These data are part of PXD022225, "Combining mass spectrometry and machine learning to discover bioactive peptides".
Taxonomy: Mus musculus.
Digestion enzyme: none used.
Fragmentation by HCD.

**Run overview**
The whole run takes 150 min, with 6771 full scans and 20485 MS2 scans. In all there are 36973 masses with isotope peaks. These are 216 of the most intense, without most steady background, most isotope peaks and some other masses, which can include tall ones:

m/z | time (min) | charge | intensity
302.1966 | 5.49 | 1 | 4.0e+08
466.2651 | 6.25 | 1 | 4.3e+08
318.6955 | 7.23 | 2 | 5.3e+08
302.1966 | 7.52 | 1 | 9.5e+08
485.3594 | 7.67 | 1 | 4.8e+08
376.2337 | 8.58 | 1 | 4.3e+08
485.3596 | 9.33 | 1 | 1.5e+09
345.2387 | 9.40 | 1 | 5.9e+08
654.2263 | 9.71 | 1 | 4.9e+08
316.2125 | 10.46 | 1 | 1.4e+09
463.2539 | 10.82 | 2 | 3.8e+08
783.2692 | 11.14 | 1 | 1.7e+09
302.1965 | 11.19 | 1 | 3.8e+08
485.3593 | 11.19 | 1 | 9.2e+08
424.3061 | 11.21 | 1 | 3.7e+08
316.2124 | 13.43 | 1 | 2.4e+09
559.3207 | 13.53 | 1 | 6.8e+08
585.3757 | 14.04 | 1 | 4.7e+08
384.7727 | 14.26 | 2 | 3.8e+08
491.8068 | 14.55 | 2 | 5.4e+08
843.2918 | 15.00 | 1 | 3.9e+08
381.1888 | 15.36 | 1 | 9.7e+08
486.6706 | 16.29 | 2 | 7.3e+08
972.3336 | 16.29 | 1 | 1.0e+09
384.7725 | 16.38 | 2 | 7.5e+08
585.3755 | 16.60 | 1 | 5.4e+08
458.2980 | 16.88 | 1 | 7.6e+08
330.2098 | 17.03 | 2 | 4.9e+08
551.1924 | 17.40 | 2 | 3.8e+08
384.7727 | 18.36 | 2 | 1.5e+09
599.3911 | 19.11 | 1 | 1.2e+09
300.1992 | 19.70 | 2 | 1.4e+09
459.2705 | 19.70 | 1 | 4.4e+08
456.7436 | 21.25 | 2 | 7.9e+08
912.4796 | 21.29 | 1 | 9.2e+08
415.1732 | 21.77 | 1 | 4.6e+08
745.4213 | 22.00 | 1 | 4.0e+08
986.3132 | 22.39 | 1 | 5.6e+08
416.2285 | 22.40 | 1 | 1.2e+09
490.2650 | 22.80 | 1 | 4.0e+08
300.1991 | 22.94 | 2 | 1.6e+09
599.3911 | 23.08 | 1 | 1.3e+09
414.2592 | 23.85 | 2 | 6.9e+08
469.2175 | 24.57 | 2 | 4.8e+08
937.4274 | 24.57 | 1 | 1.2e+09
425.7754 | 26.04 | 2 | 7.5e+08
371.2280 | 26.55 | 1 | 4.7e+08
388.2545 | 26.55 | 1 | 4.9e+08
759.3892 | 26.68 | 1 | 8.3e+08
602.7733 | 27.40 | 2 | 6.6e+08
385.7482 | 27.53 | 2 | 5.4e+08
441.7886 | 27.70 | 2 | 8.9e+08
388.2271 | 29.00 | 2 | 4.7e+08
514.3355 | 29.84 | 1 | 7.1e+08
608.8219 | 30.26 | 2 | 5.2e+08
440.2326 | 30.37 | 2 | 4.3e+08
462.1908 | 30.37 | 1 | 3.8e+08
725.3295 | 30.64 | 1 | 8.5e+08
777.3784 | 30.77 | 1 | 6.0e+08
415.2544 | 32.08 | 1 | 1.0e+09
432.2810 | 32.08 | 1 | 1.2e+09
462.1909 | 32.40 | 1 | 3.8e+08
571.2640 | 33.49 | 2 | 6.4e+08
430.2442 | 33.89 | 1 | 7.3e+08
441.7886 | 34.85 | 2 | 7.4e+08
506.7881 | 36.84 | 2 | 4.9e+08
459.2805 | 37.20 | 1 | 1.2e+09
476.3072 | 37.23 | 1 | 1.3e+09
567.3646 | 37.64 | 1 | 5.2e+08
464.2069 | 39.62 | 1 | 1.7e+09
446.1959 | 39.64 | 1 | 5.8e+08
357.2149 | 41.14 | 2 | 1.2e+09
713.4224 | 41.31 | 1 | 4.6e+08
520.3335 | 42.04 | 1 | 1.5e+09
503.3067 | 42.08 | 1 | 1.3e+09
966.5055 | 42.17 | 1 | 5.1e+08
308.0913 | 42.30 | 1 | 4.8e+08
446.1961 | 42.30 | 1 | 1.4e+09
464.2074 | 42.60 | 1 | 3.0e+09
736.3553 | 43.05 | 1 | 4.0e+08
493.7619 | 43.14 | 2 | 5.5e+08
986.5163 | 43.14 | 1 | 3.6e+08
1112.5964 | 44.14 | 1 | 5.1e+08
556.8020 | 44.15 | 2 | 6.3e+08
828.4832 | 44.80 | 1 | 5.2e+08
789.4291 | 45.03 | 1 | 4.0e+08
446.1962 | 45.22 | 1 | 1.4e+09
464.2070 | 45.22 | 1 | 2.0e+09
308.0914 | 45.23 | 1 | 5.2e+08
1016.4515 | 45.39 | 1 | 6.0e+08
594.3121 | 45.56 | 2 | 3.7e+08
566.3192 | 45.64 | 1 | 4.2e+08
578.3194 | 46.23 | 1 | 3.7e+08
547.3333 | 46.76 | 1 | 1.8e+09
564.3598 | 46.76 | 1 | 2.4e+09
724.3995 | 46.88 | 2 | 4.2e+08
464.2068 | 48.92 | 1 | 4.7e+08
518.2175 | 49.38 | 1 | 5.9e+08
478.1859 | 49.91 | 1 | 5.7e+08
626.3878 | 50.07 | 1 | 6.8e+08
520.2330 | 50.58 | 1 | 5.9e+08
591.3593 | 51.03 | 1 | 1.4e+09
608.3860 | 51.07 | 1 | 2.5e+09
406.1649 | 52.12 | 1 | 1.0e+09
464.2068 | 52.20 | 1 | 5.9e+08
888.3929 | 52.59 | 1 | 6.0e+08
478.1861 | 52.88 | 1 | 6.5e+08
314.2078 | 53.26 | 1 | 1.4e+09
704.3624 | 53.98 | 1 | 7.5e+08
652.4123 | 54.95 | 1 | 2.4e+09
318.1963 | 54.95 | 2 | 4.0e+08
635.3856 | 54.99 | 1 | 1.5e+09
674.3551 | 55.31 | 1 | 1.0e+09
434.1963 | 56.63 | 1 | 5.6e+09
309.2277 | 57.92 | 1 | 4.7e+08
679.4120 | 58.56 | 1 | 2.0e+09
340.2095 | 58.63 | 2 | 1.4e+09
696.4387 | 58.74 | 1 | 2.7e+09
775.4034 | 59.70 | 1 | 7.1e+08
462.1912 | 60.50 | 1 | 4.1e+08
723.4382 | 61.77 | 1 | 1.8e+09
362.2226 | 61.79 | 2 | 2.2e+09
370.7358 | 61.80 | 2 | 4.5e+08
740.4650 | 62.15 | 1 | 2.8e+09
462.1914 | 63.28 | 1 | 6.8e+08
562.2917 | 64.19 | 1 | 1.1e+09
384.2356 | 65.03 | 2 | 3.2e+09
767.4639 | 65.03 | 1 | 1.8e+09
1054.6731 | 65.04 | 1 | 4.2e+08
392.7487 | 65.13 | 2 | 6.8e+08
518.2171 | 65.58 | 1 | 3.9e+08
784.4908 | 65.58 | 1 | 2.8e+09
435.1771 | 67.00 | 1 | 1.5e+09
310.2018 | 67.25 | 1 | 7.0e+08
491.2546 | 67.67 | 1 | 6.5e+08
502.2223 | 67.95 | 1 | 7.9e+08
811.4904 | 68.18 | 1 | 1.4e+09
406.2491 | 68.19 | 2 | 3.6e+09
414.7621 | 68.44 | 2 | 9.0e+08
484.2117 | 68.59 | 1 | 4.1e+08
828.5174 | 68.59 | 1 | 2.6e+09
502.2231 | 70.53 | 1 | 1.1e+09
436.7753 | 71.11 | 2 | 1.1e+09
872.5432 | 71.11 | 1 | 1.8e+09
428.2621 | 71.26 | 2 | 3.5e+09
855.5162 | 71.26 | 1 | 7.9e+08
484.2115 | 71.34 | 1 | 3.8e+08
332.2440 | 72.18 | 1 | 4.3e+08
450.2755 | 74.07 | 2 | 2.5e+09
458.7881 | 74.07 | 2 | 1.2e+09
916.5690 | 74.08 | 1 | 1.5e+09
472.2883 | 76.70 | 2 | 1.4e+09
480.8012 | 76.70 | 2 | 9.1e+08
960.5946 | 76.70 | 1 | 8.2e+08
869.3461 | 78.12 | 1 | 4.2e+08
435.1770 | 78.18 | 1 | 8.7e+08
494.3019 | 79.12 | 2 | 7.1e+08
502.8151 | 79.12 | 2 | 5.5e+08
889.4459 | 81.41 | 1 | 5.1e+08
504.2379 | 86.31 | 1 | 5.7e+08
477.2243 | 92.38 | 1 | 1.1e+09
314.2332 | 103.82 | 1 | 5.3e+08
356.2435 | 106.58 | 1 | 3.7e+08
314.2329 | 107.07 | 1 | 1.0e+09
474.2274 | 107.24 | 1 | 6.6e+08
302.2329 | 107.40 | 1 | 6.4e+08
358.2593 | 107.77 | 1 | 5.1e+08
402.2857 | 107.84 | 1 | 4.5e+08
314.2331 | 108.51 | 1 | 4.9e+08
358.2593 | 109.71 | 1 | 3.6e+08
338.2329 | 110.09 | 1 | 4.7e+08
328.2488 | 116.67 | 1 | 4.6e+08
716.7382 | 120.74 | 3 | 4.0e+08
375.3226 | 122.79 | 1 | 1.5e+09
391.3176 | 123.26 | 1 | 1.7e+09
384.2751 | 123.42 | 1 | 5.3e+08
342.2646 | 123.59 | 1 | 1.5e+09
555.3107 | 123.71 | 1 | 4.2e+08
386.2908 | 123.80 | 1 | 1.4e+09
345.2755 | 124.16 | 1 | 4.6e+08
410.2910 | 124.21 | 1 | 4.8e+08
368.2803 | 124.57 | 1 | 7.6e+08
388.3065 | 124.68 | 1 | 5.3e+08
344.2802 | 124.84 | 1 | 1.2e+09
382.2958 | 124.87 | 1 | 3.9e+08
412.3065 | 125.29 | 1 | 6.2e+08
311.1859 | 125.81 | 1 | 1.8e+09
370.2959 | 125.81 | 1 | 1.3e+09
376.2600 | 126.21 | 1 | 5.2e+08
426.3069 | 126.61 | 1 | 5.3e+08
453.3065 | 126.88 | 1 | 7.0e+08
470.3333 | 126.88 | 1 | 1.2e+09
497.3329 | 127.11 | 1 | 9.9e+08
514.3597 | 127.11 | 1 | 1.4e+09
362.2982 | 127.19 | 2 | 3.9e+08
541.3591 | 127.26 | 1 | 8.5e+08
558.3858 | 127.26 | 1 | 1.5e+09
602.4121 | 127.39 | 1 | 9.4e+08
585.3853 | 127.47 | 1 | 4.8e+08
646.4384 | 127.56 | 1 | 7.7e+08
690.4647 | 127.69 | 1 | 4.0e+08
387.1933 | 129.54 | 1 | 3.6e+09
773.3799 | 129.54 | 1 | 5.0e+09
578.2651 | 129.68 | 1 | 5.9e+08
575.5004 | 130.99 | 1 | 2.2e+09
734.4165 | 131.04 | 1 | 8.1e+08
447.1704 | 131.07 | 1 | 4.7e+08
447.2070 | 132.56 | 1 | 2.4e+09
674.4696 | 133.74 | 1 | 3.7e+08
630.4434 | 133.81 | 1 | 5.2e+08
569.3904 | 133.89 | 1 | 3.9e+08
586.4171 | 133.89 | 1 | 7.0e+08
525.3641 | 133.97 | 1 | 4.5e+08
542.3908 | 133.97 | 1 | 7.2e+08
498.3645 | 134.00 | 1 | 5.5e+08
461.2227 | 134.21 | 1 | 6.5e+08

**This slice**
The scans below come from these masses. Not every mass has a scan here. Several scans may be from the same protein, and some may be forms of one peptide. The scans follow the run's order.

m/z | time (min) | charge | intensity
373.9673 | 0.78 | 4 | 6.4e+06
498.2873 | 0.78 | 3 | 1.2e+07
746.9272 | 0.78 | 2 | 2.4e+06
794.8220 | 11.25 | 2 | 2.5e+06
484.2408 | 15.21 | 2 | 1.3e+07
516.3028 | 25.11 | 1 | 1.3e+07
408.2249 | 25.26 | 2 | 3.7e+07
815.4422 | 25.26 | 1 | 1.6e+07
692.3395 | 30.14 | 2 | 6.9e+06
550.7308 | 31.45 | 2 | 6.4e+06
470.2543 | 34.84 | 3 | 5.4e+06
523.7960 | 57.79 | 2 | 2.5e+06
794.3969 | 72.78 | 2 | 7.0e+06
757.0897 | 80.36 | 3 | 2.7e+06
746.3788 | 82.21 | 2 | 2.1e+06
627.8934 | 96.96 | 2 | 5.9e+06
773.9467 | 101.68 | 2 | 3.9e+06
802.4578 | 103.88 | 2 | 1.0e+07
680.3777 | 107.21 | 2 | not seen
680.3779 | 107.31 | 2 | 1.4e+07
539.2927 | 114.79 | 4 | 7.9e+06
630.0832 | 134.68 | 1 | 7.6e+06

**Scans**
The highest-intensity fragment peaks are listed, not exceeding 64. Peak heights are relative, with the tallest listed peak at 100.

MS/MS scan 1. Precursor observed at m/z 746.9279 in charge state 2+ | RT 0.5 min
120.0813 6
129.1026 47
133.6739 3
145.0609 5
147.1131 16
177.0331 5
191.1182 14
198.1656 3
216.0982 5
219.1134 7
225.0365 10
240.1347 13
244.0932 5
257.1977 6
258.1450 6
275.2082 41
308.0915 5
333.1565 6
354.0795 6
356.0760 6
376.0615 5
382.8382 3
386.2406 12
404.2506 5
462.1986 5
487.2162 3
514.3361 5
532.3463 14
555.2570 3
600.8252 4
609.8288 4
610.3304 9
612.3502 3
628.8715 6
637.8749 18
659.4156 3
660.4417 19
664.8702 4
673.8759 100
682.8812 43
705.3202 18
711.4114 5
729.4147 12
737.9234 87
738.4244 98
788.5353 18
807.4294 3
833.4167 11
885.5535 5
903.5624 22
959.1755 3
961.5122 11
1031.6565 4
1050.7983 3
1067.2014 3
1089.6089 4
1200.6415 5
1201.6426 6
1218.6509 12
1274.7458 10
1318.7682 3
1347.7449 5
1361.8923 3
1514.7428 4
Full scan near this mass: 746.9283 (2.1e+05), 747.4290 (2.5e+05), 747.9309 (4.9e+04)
Peak labels: 147.1131 (y1 +K), 275.2082 (y2 +K), 404.2506 (y3 +E), 532.3463 (y4 +K), 660.4417 (y5 +K), 788.5353 (y6 +K), 903.5624 (y7 +D), 1031.6565 (y8 +K), 1274.7458 (y10 +NE), 637.8749 (y10(2+)), 711.4114 (y11(2+) +F), 219.1134 (b2 +AF), 333.1565 (b3 +N), 462.1986 (b4 +E), 705.3202 (b6 +KD), 833.4167 (b7 +K), 961.5122 (b8 +K), 1089.6089 (b9 +K), 1218.6509 (b10 +E), 609.8288 (b10(2+)), 673.8759 (b11(2+) +K), 129.1026 (y1-18), 257.1977 (y2-18), 386.2406 (y3-18), 514.3361 (y4-18), 885.5535 (y7-18), 628.8715 (y10-18(2+)), 1200.6415 (b10-18), 600.8252 (b10-18(2+)), 664.8702 (b11-18(2+)), 191.1182 (a2), 737.9234 (p-18(2+)), 216.0982 (internal-NE-28), 240.1347 (internal-EK-18), 244.0932 (internal-NE), 258.1450 (internal-EK), 487.2162 (internal-NEKD), 120.0813 (immonium F), 738.4244 (p-18(2+) M+1), 1201.6426 (b10-18 M+1)
Putative IDs:
* AFNEKDKKKEKK (secure)

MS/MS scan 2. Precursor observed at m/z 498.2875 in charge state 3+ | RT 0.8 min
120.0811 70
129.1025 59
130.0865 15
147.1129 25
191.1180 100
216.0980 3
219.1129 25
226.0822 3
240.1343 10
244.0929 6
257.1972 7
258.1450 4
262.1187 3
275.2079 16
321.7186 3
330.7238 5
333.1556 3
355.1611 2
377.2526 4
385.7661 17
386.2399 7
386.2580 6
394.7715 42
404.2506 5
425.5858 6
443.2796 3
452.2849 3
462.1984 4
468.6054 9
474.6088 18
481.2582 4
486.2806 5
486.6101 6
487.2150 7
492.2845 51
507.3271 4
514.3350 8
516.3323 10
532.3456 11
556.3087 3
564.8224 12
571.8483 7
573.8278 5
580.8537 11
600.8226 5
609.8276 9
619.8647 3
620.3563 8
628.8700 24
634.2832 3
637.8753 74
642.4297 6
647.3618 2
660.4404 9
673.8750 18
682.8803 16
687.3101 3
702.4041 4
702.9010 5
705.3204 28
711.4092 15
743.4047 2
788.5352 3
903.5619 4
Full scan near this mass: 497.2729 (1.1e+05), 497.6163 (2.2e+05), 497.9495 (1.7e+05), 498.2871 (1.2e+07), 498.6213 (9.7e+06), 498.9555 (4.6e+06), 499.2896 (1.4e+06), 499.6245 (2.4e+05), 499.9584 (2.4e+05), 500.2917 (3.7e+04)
The same neutral mass as scan 1, in a different charge state and at about the same time. Recurring here: that scan's y2, y3, y4, y5, y6, y7, y10(2+) and y11(2+).
Peak labels: 147.1129 (y1 +K), 275.2079 (y2 +K), 404.2506 (y3 +E), 532.3456 (y4 +K), 660.4404 (y5 +K), 330.7238 (y5(2+)), 788.5352 (y6 +K), 394.7715 (y6(2+)), 903.5619 (y7 +D), 452.2849 (y7(2+)), 516.3323 (y8(2+) +K), 580.8537 (y9(2+) +E), 637.8753 (y10(2+) +N), 425.5858 (y10(3+)), 711.4092 (y11(2+) +F), 474.6088 (y11(3+)), 219.1129 (b2 +AF), 333.1556 (b3 +N), 462.1984 (b4 +E), 705.3204 (b6 +KD), 481.2582 (b8(2+) +KK), 609.8276 (b10(2+) +KE), 673.8750 (b11(2+) +K), 129.1025 (y1-18), 130.0865 (y1-17), 257.1972 (y2-18), 386.2399 (y3-18), 514.3350 (y4-18), 642.4297 (y5-18), 321.7186 (y5-18(2+)), 385.7661 (y6-18(2+)), 386.2580 (y6-17(2+)), 443.2796 (y7-18(2+)), 507.3271 (y8-18(2+)), 571.8483 (y9-18(2+)), 628.8700 (y10-18(2+)), 702.4041 (y11-18(2+)), 702.9010 (y11-17(2+)), 687.3101 (b6-18), 600.8226 (b10-18(2+)), 191.1180 (a2), 492.2845 (p-18(3+)), 216.0980 (internal-NE-28), 226.0822 (internal-NE-18), 240.1343 (internal-EK-18), 244.0929 (internal-NE), 258.1450 (internal-EK), 262.1187 (internal-FN), 487.2150 (internal-NEKD), 120.0811 (immonium F)
Putative IDs:
* AFNEKDKKKEKK (secure)

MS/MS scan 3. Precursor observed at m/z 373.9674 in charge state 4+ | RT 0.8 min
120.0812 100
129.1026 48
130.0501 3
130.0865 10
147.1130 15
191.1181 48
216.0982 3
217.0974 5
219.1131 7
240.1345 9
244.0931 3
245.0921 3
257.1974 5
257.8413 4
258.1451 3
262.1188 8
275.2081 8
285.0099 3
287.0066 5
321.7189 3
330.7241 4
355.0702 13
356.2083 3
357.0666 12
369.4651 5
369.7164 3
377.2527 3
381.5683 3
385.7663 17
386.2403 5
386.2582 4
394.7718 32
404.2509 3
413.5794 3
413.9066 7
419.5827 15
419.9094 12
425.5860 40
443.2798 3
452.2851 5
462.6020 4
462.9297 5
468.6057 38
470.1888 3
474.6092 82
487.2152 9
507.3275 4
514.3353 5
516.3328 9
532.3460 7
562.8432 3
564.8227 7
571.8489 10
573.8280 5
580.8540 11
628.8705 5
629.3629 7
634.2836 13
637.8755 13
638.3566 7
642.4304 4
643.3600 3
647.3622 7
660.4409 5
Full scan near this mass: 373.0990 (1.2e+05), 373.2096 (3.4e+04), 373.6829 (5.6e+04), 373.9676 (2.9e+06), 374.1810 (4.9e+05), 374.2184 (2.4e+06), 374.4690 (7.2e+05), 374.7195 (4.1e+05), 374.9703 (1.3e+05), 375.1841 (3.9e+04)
The same neutral mass as scan 2, in a different charge state and at about the same time. Recurring here: that scan's y5(2+), y6(2+), y7(2+), y8(2+), y9(2+), y10(2+), y10(3+) and y11(3+).
Peak labels: 147.1130 (y1 +K), 275.2081 (y2 +K), 404.2509 (y3 +E), 532.3460 (y4 +K), 660.4409 (y5 +K), 330.7241 (y5(2+)), 394.7718 (y6(2+) +K), 452.2851 (y7(2+) +D), 516.3328 (y8(2+) +K), 580.8540 (y9(2+) +E), 637.8755 (y10(2+) +N), 425.5860 (y10(3+)), 474.6092 (y11(3+) +F), 356.2083 (y11(4+)), 219.1131 (b2 +AF), 129.1026 (y1-18), 130.0865 (y1-17), 257.1974 (y2-18), 386.2403 (y3-18), 514.3353 (y4-18), 642.4304 (y5-18), 321.7189 (y5-18(2+)), 385.7663 (y6-18(2+)), 386.2582 (y6-17(2+)), 443.2798 (y7-18(2+)), 507.3275 (y8-18(2+)), 571.8489 (y9-18(2+)), 628.8705 (y10-18(2+)), 629.3629 (y10-17(2+)), 191.1181 (a2), 369.4651 (p-18(4+)), 216.0982 (internal-NE-28), 240.1345 (internal-EK-18), 244.0931 (internal-NE), 258.1451 (internal-EK), 262.1188 (internal-FN), 487.2152 (internal-NEKD), 120.0812 (immonium F), 369.7164 (p-18(4+) M+1)
Putative IDs:
* AFNEKDKKKEKK (secure)

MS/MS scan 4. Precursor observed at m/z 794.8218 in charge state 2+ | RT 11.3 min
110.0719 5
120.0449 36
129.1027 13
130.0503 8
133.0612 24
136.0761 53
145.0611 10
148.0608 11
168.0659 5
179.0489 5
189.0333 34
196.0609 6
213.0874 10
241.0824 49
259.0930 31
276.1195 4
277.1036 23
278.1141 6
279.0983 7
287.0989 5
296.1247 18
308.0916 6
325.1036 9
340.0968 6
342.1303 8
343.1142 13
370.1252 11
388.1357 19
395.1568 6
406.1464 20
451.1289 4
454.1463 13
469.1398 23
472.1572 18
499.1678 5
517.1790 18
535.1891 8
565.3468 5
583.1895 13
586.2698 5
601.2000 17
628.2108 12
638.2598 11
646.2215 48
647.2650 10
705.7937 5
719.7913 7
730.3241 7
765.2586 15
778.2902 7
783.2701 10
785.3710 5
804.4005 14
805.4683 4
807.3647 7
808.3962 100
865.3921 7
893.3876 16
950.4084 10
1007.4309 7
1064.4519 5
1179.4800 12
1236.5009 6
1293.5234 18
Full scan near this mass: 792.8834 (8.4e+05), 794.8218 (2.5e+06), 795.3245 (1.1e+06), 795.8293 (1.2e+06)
Peak labels: 133.0612 (y1 +N), 296.1247 (y2 +Y), 586.2698 (b8), 730.3241 (b10 +GS), 893.3876 (b11 +Y), 950.4084 (b12 +G), 1007.4309 (b13 +G), 1064.4519 (b14 +G), 1179.4800 (b15 +D), 1236.5009 (b16 +G), 1293.5234 (b17 +G), 647.2650 (b17(2+)), 278.1141 (y2-18), 279.0983 (y2-17), 638.2598 (b17-18(2+)), 719.7913 (b18-18(2+)), 865.3921 (a11), 287.0989 (internal-GGGD), 136.0761 (immonium Y)
Putative IDs:
* GGGGGGSRGSYGGGDGGYN (secure)

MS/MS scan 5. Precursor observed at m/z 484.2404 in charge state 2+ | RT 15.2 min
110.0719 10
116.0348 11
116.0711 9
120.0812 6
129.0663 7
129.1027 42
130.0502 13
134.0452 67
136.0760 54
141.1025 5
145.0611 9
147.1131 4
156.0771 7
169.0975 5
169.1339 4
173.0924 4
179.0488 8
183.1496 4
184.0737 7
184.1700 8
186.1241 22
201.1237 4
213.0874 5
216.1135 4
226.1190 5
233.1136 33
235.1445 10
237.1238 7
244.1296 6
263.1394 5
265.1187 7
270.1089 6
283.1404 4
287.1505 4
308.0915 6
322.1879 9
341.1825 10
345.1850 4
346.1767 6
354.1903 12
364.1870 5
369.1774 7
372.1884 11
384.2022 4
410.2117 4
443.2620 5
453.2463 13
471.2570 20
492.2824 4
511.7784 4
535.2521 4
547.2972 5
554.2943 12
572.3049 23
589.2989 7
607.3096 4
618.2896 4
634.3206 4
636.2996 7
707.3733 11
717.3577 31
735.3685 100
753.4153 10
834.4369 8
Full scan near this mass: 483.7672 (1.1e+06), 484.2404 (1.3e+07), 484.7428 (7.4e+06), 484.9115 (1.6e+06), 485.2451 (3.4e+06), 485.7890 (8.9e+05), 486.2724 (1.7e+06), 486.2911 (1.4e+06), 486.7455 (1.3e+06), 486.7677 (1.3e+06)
Peak labels: 134.0452 (y1 +D), 233.1136 (y2 +V), 129.0663 (b2 +AG), 372.1884 (b4 +DK), 471.2570 (b5 +V), 572.3049 (b6 +T), 735.3685 (b7 +Y), 834.4369 (b8 +V), 116.0348 (y1-18), 453.2463 (b5-18), 554.2943 (b6-18), 717.3577 (b7-18), 443.2620 (a5), 707.3733 (a7), 201.1237 (internal-VT), 235.1445 (internal-YV-28), 237.1238 (internal-TY-28), 244.1296 (internal-DK), 263.1394 (internal-YV), 265.1187 (internal-TY), 346.1767 (internal-VTY-18), 364.1870 (internal-VTY), 492.2824 (internal-KVTY), 136.0760 (immonium Y)
Putative IDs:
* AGDKVTYVD (probable)

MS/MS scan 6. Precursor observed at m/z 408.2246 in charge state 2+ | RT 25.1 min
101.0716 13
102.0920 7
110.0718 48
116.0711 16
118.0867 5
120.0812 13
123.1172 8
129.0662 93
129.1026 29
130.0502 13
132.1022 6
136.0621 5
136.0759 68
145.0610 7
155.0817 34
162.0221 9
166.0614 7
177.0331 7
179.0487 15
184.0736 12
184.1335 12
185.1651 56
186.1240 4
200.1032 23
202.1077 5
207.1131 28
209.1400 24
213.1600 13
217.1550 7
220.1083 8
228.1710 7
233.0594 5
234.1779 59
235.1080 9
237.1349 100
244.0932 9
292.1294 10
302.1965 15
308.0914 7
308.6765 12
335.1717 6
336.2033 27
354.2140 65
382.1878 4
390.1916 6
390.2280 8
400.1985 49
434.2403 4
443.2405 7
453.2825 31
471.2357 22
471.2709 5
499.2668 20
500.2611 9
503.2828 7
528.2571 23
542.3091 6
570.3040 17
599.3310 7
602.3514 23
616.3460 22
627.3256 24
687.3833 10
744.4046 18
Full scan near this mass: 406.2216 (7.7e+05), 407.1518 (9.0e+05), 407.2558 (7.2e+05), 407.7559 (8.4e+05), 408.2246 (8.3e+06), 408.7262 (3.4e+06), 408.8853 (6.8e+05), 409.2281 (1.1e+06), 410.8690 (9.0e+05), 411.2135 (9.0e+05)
Peak labels: 118.0867 (y1 +V), 217.1550 (y2 +V), 354.2140 (y3 +H), 453.2825 (y4 +V), 616.3460 (y5 +Y), 308.6765 (y5(2+)), 687.3833 (y6 +A), 744.4046 (y7 +G), 129.0662 (b2 +AG), 200.1032 (b3 +A), 336.2033 (y3-18), 101.0716 (a2), 292.1294 (internal-GAY), 400.1985 (internal-YVH), 471.2357 (internal-AYVH), 499.2668 (internal-YVHV), 110.0718 (immonium H), 136.0759 (immonium Y)
Putative IDs:
* AGAYVHVV (secure)

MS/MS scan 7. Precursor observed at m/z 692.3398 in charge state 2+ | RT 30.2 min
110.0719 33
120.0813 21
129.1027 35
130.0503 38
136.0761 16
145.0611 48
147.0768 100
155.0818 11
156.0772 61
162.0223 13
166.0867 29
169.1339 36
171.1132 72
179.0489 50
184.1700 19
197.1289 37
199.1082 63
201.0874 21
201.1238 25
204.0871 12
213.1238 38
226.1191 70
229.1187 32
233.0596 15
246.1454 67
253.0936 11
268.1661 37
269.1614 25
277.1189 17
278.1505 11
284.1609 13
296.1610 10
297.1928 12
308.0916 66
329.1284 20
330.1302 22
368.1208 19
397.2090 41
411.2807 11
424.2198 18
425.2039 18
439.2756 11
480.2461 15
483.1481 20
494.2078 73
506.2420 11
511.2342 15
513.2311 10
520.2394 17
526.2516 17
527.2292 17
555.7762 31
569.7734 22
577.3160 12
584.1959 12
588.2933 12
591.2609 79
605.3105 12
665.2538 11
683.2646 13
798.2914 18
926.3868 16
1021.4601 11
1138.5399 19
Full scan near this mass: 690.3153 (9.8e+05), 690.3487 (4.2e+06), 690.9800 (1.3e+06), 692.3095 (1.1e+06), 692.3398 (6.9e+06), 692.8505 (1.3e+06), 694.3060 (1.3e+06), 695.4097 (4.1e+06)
Peak labels: 147.0768 (y1 +Q), 246.1454 (y2 +V), 577.3160 (y10(2+)), 368.1208 (b3 +DDH), 483.1481 (b4 +D), 584.1959 (b5 +T), 683.2646 (b6 +V), 798.2914 (b7 +D), 926.3868 (b8 +K), 520.2394 (b9(2+) +I), 1138.5399 (b10 +V), 569.7734 (b10(2+)), 130.0503 (y1-17), 229.1187 (y2-17), 665.2538 (b6-18), 1021.4601 (b9-18), 511.2342 (b9-18(2+)), 110.0719 (immonium H)
Putative IDs:
* DDHDTVDKIVVQ (secure)

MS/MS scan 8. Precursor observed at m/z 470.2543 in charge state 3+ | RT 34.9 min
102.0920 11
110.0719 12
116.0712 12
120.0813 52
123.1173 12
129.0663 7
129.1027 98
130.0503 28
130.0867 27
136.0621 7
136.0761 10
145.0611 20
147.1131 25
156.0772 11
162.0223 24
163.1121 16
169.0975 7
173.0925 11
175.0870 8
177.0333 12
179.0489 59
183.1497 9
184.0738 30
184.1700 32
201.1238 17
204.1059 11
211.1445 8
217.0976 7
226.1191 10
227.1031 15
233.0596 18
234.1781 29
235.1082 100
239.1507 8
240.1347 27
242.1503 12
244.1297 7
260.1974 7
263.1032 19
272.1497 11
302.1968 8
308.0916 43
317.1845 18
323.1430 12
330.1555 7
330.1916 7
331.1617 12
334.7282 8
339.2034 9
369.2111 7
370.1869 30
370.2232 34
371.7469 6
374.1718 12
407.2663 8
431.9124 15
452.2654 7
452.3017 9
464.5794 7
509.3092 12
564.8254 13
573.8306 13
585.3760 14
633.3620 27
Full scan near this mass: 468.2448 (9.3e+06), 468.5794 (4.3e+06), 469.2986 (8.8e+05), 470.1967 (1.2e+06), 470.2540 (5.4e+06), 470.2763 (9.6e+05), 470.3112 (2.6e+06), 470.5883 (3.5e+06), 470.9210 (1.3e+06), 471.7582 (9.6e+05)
Peak labels: 147.1131 (y1 +K), 260.1974 (y2 +L), 407.2663 (y3 +F), 633.3620 (y5 +PE), 317.1845 (y5(2+)), 509.3092 (y8(2+) +KQK), 573.8306 (y9(2+) +E), 431.9124 (y10(3+) +F), 263.1032 (b2 +DF), 129.1027 (y1-18), 130.0867 (y1-17), 564.8254 (y9-18(2+)), 235.1082 (a2), 464.5794 (p-17(3+)), 374.1718 (internal-PEF), 120.0813 (immonium F)
Putative IDs:
* DFEKQKPEFLK (secure)

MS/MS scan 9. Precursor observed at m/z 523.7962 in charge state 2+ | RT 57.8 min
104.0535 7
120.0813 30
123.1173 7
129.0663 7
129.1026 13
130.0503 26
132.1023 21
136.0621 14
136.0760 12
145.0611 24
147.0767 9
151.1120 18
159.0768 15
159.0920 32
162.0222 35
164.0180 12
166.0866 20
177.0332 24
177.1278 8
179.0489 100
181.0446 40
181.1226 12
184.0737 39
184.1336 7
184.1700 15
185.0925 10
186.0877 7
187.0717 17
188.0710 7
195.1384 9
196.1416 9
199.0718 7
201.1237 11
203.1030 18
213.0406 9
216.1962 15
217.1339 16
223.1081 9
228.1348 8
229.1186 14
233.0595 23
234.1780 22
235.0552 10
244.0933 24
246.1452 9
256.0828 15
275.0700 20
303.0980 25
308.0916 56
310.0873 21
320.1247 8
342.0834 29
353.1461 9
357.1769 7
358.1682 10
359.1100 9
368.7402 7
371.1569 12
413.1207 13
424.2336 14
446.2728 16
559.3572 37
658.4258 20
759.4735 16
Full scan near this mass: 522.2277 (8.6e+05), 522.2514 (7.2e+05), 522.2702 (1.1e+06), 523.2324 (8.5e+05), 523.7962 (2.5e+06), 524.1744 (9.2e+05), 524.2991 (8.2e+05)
Peak labels: 132.1023 (y1 +I), 446.2728 (y4 +SRA), 559.3572 (y5 +L), 658.4258 (y6 +V), 759.4735 (y7 +T), 187.0717 (b2 +DA), 371.1569 (b4-18), 159.0768 (a2)
Putative IDs:
* DATTVLSRAI (probable)

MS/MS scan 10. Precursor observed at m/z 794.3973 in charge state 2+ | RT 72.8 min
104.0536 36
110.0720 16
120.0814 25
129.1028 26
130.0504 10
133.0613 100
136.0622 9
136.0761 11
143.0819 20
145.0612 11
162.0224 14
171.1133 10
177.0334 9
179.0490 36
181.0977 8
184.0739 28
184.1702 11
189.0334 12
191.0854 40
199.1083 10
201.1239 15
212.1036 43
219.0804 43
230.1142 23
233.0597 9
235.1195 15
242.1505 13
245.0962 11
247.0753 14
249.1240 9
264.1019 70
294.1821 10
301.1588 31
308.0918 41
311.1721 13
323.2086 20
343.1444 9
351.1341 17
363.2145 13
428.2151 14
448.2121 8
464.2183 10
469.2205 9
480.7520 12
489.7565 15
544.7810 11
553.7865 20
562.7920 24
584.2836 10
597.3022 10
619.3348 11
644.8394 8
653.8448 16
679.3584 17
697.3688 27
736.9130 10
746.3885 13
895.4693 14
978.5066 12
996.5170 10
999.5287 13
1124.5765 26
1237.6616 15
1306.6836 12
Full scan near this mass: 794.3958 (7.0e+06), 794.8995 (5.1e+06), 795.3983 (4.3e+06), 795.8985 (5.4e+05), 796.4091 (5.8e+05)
Peak labels: 133.0613 (y1 +N), 264.1019 (y2 +M), 351.1341 (y3 +S), 464.2183 (y4 +L), 697.3688 (b6), 895.4693 (b8 +PT), 996.5170 (b9 +T), 1124.5765 (b10 +Q), 562.7920 (b10(2+)), 1237.6616 (b11 +L), 619.3348 (b11(2+)), 247.0753 (y2-17), 679.3584 (b6-18), 978.5066 (b9-18), 489.7565 (b9-18(2+)), 553.7865 (b10-18(2+)), 1306.6836 (b12-18), 653.8448 (b12-18(2+)), 171.1133 (internal-TP-28), 181.0977 (internal-TP-18), 191.0854 (internal-SM-28), 199.1083 (internal-TP), 201.1239 (internal-LS), 212.1036 (internal-TQ-18), 219.0804 (internal-SM), 230.1142 (internal-TQ), 235.1195 (internal-PH), 242.1505 (internal-QL), 249.1240 (internal-TF), 428.2151 (internal-PTTQ), 584.2836 (internal-PHTFT), 104.0536 (immonium M), 110.0720 (immonium H), 120.0814 (immonium F)
Putative IDs:
* LPHTFTPTTQLSMN (secure)

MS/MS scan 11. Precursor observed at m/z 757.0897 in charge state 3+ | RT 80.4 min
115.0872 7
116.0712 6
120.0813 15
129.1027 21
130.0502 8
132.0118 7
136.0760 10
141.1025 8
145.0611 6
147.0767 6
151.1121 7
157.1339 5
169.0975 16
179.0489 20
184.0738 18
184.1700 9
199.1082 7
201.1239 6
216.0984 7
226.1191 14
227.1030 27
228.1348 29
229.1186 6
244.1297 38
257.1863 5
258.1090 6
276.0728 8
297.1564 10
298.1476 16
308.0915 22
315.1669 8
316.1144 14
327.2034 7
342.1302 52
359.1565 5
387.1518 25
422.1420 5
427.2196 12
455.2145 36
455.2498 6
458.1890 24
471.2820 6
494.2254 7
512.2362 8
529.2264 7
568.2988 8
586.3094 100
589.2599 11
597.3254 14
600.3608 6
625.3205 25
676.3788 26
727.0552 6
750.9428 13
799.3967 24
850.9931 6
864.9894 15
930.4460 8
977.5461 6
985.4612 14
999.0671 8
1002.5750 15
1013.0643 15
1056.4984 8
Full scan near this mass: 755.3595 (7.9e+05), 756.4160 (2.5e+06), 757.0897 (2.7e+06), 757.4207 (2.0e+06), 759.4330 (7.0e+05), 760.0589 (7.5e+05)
Peak labels: nothing assigned
Putative IDs: no peptide assigned

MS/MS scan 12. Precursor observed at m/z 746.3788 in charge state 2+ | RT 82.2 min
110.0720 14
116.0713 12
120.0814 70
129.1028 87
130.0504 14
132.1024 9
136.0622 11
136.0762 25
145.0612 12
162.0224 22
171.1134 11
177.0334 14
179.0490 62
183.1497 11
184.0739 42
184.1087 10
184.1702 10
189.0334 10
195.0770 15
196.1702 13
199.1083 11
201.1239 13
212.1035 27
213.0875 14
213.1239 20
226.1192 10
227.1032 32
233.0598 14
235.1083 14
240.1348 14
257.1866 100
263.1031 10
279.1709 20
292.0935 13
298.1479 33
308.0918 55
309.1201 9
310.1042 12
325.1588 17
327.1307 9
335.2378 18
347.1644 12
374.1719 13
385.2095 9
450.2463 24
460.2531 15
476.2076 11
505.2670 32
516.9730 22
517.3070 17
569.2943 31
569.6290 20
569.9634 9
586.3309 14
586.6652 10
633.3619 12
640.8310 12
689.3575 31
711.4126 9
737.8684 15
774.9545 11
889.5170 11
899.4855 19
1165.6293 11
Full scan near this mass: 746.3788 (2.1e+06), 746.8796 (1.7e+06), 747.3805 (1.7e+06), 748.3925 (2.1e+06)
Peak labels: 132.1024 (y1 +L), 279.1709 (y2 +F), 505.2670 (y4 +PE), 633.3619 (y5 +K), 889.5170 (y7 +KQ), 1165.6293 (y9 +FE), 640.8310 (y10(2+) +D), 689.3575 (y11(2+) +P), 212.1035 (b2 +NP), 327.1307 (b3 +D), 195.0770 (b2-17), 309.1201 (b3-18), 310.1042 (b3-17), 184.1087 (a2), 737.8684 (p-17(2+)), 374.1719 (internal-PEF), 120.0814 (immonium F)
Putative IDs:
* NPDFEKQKPEFL (secure)

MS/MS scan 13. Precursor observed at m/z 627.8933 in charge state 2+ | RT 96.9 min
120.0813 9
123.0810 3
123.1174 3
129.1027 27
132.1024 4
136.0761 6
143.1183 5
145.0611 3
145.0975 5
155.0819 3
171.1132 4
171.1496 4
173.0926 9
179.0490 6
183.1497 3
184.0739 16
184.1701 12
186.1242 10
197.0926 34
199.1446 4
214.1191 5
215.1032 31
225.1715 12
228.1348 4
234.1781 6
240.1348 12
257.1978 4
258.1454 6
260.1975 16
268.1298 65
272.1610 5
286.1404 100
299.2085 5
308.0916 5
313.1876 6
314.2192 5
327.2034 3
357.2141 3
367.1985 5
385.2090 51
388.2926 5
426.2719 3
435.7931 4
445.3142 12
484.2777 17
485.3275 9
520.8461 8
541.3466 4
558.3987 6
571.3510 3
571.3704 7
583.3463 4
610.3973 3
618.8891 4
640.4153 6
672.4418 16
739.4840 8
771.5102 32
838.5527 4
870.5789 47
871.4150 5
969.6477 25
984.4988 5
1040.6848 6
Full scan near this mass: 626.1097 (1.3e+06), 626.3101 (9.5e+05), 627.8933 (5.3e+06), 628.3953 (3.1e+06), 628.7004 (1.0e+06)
Peak labels: 132.1024 (y1 +L), 260.1975 (y2 +K), 388.2926 (y3 +K), 445.3142 (y4 +G), 558.3987 (y5 +I), 672.4418 (y6 +N), 771.5102 (y7 +V), 870.5789 (y8 +V), 435.7931 (y8(2+)), 969.6477 (y9 +V), 485.3275 (y9(2+)), 1040.6848 (y10 +A), 520.8461 (y10(2+)), 571.3704 (y11(2+) +T), 215.1032 (b2 +[Acetyl]-AT), 286.1404 (b3 +A), 385.2090 (b4 +V), 484.2777 (b5 +V), 583.3463 (b6 +V), 197.0926 (b2-18), 268.1298 (b3-18), 367.1985 (b4-18), 258.1454 (a3), 357.2141 (a4), 618.8891 (p-18(2+)), 143.1183 (internal-AV-28), 145.0975 (internal-TA-28), 155.0819 (internal-TA-18), 171.1132 (internal-AV), 171.1496 (internal-VV-28), 173.0926 (internal-TA), 186.1242 (internal-GK), 199.1446 (internal-VV), 214.1191 (internal-VN), 228.1348 (internal-NI), 257.1978 (internal-KK), 272.1610 (internal-TAV), 299.2085 (internal-IGK), 313.1876 (internal-VVN), 314.2192 (internal-GKK), 327.2034 (internal-VNI), 426.2719 (internal-VVNI)
Putative IDs:
* [Acetyl]-ATAVVVNIGKKL (secure)

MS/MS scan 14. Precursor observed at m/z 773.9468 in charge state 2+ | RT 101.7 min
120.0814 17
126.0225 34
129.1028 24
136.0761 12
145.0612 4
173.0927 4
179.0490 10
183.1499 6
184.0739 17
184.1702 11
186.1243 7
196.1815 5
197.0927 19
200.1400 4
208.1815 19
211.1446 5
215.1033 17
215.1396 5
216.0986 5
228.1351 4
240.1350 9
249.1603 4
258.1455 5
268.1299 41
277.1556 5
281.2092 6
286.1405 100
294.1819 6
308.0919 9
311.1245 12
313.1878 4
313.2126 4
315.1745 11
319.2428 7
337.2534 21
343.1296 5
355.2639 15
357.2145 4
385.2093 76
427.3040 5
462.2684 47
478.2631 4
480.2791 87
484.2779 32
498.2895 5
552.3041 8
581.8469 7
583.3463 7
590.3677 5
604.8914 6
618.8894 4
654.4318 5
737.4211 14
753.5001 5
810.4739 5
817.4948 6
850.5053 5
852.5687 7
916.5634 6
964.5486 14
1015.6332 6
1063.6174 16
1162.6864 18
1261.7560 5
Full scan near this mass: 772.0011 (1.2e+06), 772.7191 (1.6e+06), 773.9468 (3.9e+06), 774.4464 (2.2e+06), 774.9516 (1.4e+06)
Relative to scan 13, the neutral mass is about 292.11 Da heavier. The peaks in common include that scan's b2, b3, b4, b5 and b6. Moved by the same mass: that scan's y2 to 552.3041 (y4 here), y4 to 737.4211 (y6 here), y5 to 850.5053 (y7 here), y6 to 964.5486 (y8 here), y7 to 1063.6174 (y9 here).
Peak labels: 311.1245 (y2 +YE), 552.3041 (y4 +KL), 737.4211 (y6 +GK), 850.5053 (y7 +I), 964.5486 (y8 +N), 1063.6174 (y9 +V), 1162.6864 (y10 +V), 581.8469 (y10(2+)), 1261.7560 (y11 +V), 215.1033 (b2 +[Acetyl]-AT), 286.1405 (b3 +A), 385.2093 (b4 +V), 484.2779 (b5 +V), 583.3463 (b6 +V), 810.4739 (b8 +NI), 618.8894 (b12(2+)), 197.0927 (b2-18), 268.1299 (b3-18), 258.1455 (a3), 357.2145 (a4), 173.0927 (internal-TA), 186.1243 (internal-GK), 200.1400 (internal-NI-28), 228.1351 (internal-NI), 249.1603 (internal-LY-28), 277.1556 (internal-LY), 313.1878 (internal-VVN), 427.3040 (internal-IGKK), 136.0761 (immonium Y)
Putative IDs:
* [Acetyl]-ATAVVVNIGKKLYE (secure)

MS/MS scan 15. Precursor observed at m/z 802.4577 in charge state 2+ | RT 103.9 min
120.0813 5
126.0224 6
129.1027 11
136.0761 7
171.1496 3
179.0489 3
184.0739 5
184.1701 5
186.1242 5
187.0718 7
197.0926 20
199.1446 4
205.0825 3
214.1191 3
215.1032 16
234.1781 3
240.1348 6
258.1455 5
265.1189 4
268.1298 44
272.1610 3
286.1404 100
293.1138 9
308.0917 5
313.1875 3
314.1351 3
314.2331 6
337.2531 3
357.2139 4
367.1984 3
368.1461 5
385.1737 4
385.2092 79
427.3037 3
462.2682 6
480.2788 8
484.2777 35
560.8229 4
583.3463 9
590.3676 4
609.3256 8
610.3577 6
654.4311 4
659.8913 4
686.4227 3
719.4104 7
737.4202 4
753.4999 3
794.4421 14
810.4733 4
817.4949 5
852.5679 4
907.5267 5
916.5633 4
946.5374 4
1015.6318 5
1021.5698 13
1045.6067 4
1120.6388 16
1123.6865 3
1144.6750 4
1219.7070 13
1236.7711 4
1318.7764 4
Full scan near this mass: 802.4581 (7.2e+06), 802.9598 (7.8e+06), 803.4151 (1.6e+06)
Compared with scan 14, the neutral mass is about 57.02 Da heavier. Shared peaks include scan 14's b2, b3, b4, b5, b6 and b8. Shifted by that mass: that scan's y2 to 368.1461 (y3 here), y4 to 609.3256 (y5 here), y6 to 794.4421 (y7 here), y7 to 907.5267 (y8 here), y8 to 1021.5698 (y9 here).
Peak labels: 205.0825 (y2 +EG), 368.1461 (y3 +Y), 609.3256 (y5 +KL), 737.4202 (y6 +K), 794.4421 (y7 +G), 907.5267 (y8 +I), 1021.5698 (y9 +N), 1120.6388 (y10 +V), 560.8229 (y10(2+)), 1219.7070 (y11 +V), 610.3577 (y11(2+)), 1318.7764 (y12 +V), 659.8913 (y12(2+)), 215.1032 (b2 +[Acetyl]-AT), 286.1404 (b3 +A), 385.2092 (b4 +V), 484.2777 (b5 +V), 583.3463 (b6 +V), 810.4733 (b8 +NI), 1123.6865 (b11 +GKK), 1236.7711 (b12 +L), 187.0718 (y2-18), 719.4104 (y6-18), 197.0926 (b2-18), 268.1298 (b3-18), 367.1984 (b4-18), 258.1455 (a3), 357.2139 (a4), 171.1496 (internal-VV-28), 186.1242 (internal-GK), 199.1446 (internal-VV), 214.1191 (internal-VN), 265.1189 (internal-YE-28), 272.1610 (internal-TAV), 293.1138 (internal-YE), 313.1875 (internal-VVN), 427.3037 (internal-IGKK), 136.0761 (immonium Y)
Putative IDs:
* [Acetyl]-ATAVVVNIGKKLYEG (secure)

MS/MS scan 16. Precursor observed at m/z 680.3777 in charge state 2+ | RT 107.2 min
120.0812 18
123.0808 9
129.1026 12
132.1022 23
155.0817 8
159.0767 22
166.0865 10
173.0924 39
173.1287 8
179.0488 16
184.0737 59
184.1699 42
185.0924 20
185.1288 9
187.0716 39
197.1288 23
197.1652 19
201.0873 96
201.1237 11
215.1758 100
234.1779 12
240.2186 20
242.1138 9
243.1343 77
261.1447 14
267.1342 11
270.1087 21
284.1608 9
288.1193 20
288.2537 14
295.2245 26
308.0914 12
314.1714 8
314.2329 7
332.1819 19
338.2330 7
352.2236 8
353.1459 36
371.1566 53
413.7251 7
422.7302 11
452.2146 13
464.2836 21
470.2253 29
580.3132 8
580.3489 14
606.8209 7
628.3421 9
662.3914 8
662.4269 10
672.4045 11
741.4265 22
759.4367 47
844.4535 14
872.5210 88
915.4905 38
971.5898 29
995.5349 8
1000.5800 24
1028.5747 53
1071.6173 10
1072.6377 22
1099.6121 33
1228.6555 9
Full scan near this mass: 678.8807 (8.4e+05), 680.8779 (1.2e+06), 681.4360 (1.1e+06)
Compared with scan 9, the neutral mass is about 313.16 Da heavier. Recurring here: that scan's b2 and y1. Moved by the same mass: scan 9's y4 to 759.4367 (y7 here), y5 to 872.5210 (y8 here), y6 to 971.5898 (y9 here), y7 to 1072.6377 (y10 here).
Peak labels: 132.1022 (y1 +L), 261.1447 (y2 +E), 332.1819 (y3 +A), 672.4045 (y6 +RAI), 759.4367 (y7 +S), 872.5210 (y8 +L), 971.5898 (y9 +V), 1072.6377 (y10 +T), 187.0716 (b2 +DA), 288.1193 (b3 +T), 844.4535 (b8), 422.7302 (b8(2+)), 915.4905 (b9 +A), 1028.5747 (b10 +I), 1099.6121 (b11 +A), 1228.6555 (b12 +E), 243.1343 (y2-18), 314.1714 (y3-18), 741.4265 (y7-18), 270.1087 (b3-18), 371.1566 (b4-18), 470.2253 (b5-18), 413.7251 (b8-18(2+)), 159.0767 (a2), 1000.5800 (a10), 1071.6173 (a11), 155.0817 (internal-AT-18), 173.0924 (internal-AT), 173.1287 (internal-TV-28), 185.1288 (internal-AI), 201.0873 (internal-AE), 201.1237 (internal-TV)
Putative IDs:
* DATTVLSRAIAEL (secure)

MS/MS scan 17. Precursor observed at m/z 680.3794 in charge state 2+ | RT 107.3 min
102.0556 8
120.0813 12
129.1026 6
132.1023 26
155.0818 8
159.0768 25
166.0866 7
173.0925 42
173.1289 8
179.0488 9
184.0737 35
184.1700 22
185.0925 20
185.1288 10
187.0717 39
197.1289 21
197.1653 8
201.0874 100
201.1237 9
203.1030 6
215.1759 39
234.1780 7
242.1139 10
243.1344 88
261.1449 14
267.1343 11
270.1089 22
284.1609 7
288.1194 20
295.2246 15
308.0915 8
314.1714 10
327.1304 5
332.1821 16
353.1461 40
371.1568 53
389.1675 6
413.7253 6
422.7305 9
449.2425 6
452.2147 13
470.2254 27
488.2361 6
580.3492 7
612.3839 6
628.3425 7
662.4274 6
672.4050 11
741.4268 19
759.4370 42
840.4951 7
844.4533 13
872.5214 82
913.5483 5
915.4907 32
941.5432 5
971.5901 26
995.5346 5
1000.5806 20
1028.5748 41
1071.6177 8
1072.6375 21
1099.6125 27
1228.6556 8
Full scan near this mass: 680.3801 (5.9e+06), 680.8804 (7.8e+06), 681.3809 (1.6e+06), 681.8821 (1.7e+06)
Same precursor as scan 16 and at about the same time. The peaks in common include that scan's y1, y2, y3, y6, y7, y8, y9 and y10.
Peak labels: 132.1023 (y1 +L), 261.1449 (y2 +E), 332.1821 (y3 +A), 672.4050 (y6 +RAI), 759.4370 (y7 +S), 872.5214 (y8 +L), 971.5901 (y9 +V), 1072.6375 (y10 +T), 187.0717 (b2 +DA), 288.1194 (b3 +T), 389.1675 (b4 +T), 488.2361 (b5 +V), 844.4533 (b8 +LSR), 422.7305 (b8(2+)), 915.4907 (b9 +A), 1028.5748 (b10 +I), 1099.6125 (b11 +A), 1228.6556 (b12 +E), 243.1344 (y2-18), 314.1714 (y3-18), 741.4268 (y7-18), 270.1089 (b3-18), 371.1568 (b4-18), 470.2254 (b5-18), 413.7253 (b8-18(2+)), 449.2425 (b9-18(2+)), 159.0768 (a2), 1000.5806 (a10), 1071.6177 (a11), 155.0818 (internal-AT-18), 173.0925 (internal-AT), 173.1289 (internal-TV-28), 185.0925 (internal-TT-18), 185.1288 (internal-AI), 201.0874 (internal-AE), 201.1237 (internal-TV), 203.1030 (internal-TT), 102.0556 (immonium E)
Putative IDs:
* DATTVLSRAIAEL (secure)

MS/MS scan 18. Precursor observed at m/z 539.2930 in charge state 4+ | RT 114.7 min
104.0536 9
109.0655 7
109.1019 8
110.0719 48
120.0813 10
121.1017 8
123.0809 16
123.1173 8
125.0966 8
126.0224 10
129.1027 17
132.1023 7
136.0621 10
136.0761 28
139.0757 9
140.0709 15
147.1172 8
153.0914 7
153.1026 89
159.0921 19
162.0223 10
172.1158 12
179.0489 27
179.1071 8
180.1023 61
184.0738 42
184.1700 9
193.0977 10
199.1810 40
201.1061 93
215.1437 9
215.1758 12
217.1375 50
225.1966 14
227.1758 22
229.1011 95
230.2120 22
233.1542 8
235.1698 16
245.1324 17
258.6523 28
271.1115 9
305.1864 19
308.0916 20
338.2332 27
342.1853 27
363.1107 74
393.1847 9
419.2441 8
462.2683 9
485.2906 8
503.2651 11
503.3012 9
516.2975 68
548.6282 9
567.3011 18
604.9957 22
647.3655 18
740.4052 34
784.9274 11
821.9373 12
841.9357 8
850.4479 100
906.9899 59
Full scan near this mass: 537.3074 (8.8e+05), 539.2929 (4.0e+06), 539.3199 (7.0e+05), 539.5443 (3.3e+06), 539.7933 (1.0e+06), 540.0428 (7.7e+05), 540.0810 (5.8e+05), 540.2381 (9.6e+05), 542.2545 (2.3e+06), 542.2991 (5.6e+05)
Peak labels: 419.2441 (y3 +IRM), 516.2975 (y4 +P), 258.6523 (y4(2+)), 647.3655 (y11(2+)), 740.4052 (y12(2+) +W), 821.9373 (y13(2+) +Y), 850.4479 (y14(2+) +G), 567.3011 (y14(3+)), 906.9899 (y15(2+) +L), 604.9957 (y15(3+)), 229.1011 (b2 +PM), 342.1853 (b3 +I), 841.9357 (y14-17(2+)), 201.1061 (a2), 199.1810 (internal-IL-28), 217.1375 (internal-MI-28), 227.1758 (internal-IL), 245.1324 (internal-MI), 104.0536 (immonium M), 110.0719 (immonium H), 136.0761 (immonium Y), 159.0921 (immonium W)
Putative IDs:
* PMILGYWNVRGLTHPIRM (probable)

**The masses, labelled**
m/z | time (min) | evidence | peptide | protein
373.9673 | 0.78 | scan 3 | AFNEKDKKKEKK | Tmbim6
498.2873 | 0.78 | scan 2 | AFNEKDKKKEKK | Tmbim6
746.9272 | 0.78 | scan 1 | AFNEKDKKKEKK | Tmbim6
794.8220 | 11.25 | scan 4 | GGGGGGSRGSYGGGDGGYN | Heterogeneous nuclear ribonucleoprotein A3 (B2RXM2)
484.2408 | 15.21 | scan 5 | AGDKVTYVD | Gstm1 (or a close relative)
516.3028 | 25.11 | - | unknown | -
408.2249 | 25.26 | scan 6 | AGAYVHVV | Tmbim6
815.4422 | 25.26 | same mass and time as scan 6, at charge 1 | AGAYVHVV | Tmbim6
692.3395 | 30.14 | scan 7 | DDHDTVDKIVVQ | Heterogeneous nuclear ribonucleoprotein A3 (B2RXM2)
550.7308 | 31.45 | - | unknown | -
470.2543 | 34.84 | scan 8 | DFEKQKPEFLK | Gstm1 (or a close relative)
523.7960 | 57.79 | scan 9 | DATTVLSRAI | Atp5f1b
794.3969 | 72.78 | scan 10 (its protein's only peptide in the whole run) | LPHTFTPTTQLSMN | Mtatp6 (rests on one peptide)
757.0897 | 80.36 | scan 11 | unknown | -
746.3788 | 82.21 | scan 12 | NPDFEKQKPEFL | Gstm1
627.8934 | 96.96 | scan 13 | [Acetyl]-ATAVVVNIGKKL | Paics
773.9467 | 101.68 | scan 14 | [Acetyl]-ATAVVVNIGKKLYE | Paics
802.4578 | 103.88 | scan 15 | [Acetyl]-ATAVVVNIGKKLYEG | Paics
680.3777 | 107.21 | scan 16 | DATTVLSRAIAEL | Atp5f1b
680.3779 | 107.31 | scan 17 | DATTVLSRAIAEL | Atp5f1b
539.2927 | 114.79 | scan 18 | PMILGYWNVRGLTHPIRM | Gstm1
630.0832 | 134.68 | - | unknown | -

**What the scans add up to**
- Scans 1, 2, 3 and 6: 2 peptides of Bax inhibitor 1 (Tmbim6, Q9D2C7). These scans cover residues 43-50 and 226-237 of its 237 residues.
- Scans 4 and 7: 2 peptides of Heterogeneous nuclear ribonucleoprotein A3 (Gm6793, B2RXM2). These scans cover residues 153-164 and 222-240 of its 351 residues.
- Scans 5, 8, 12 and 18: 4 peptides of Glutathione S-transferase Mu 1 (Gstm1, P10649). These scans cover residues 2-19, 117-129 and 149-157 of its 218 residues. 2 of the peptides could also come from a close relative.
- Scans 9, 16 and 17: 2 peptides of ATP synthase F(1) complex catalytic subunit beta, mitochondrial (Atp5f1b, P56480). These scans cover residues 380-392 of its 529 residues.
- Scans 13, 14 and 15: 3 peptides of Bifunctional phosphoribosylaminoimidazole carboxylase/phosphoribosylaminoimidazole succinocarboxamide synthetase (Paics, Q9DCL9). These scans cover residues 2-16 of its 425 residues.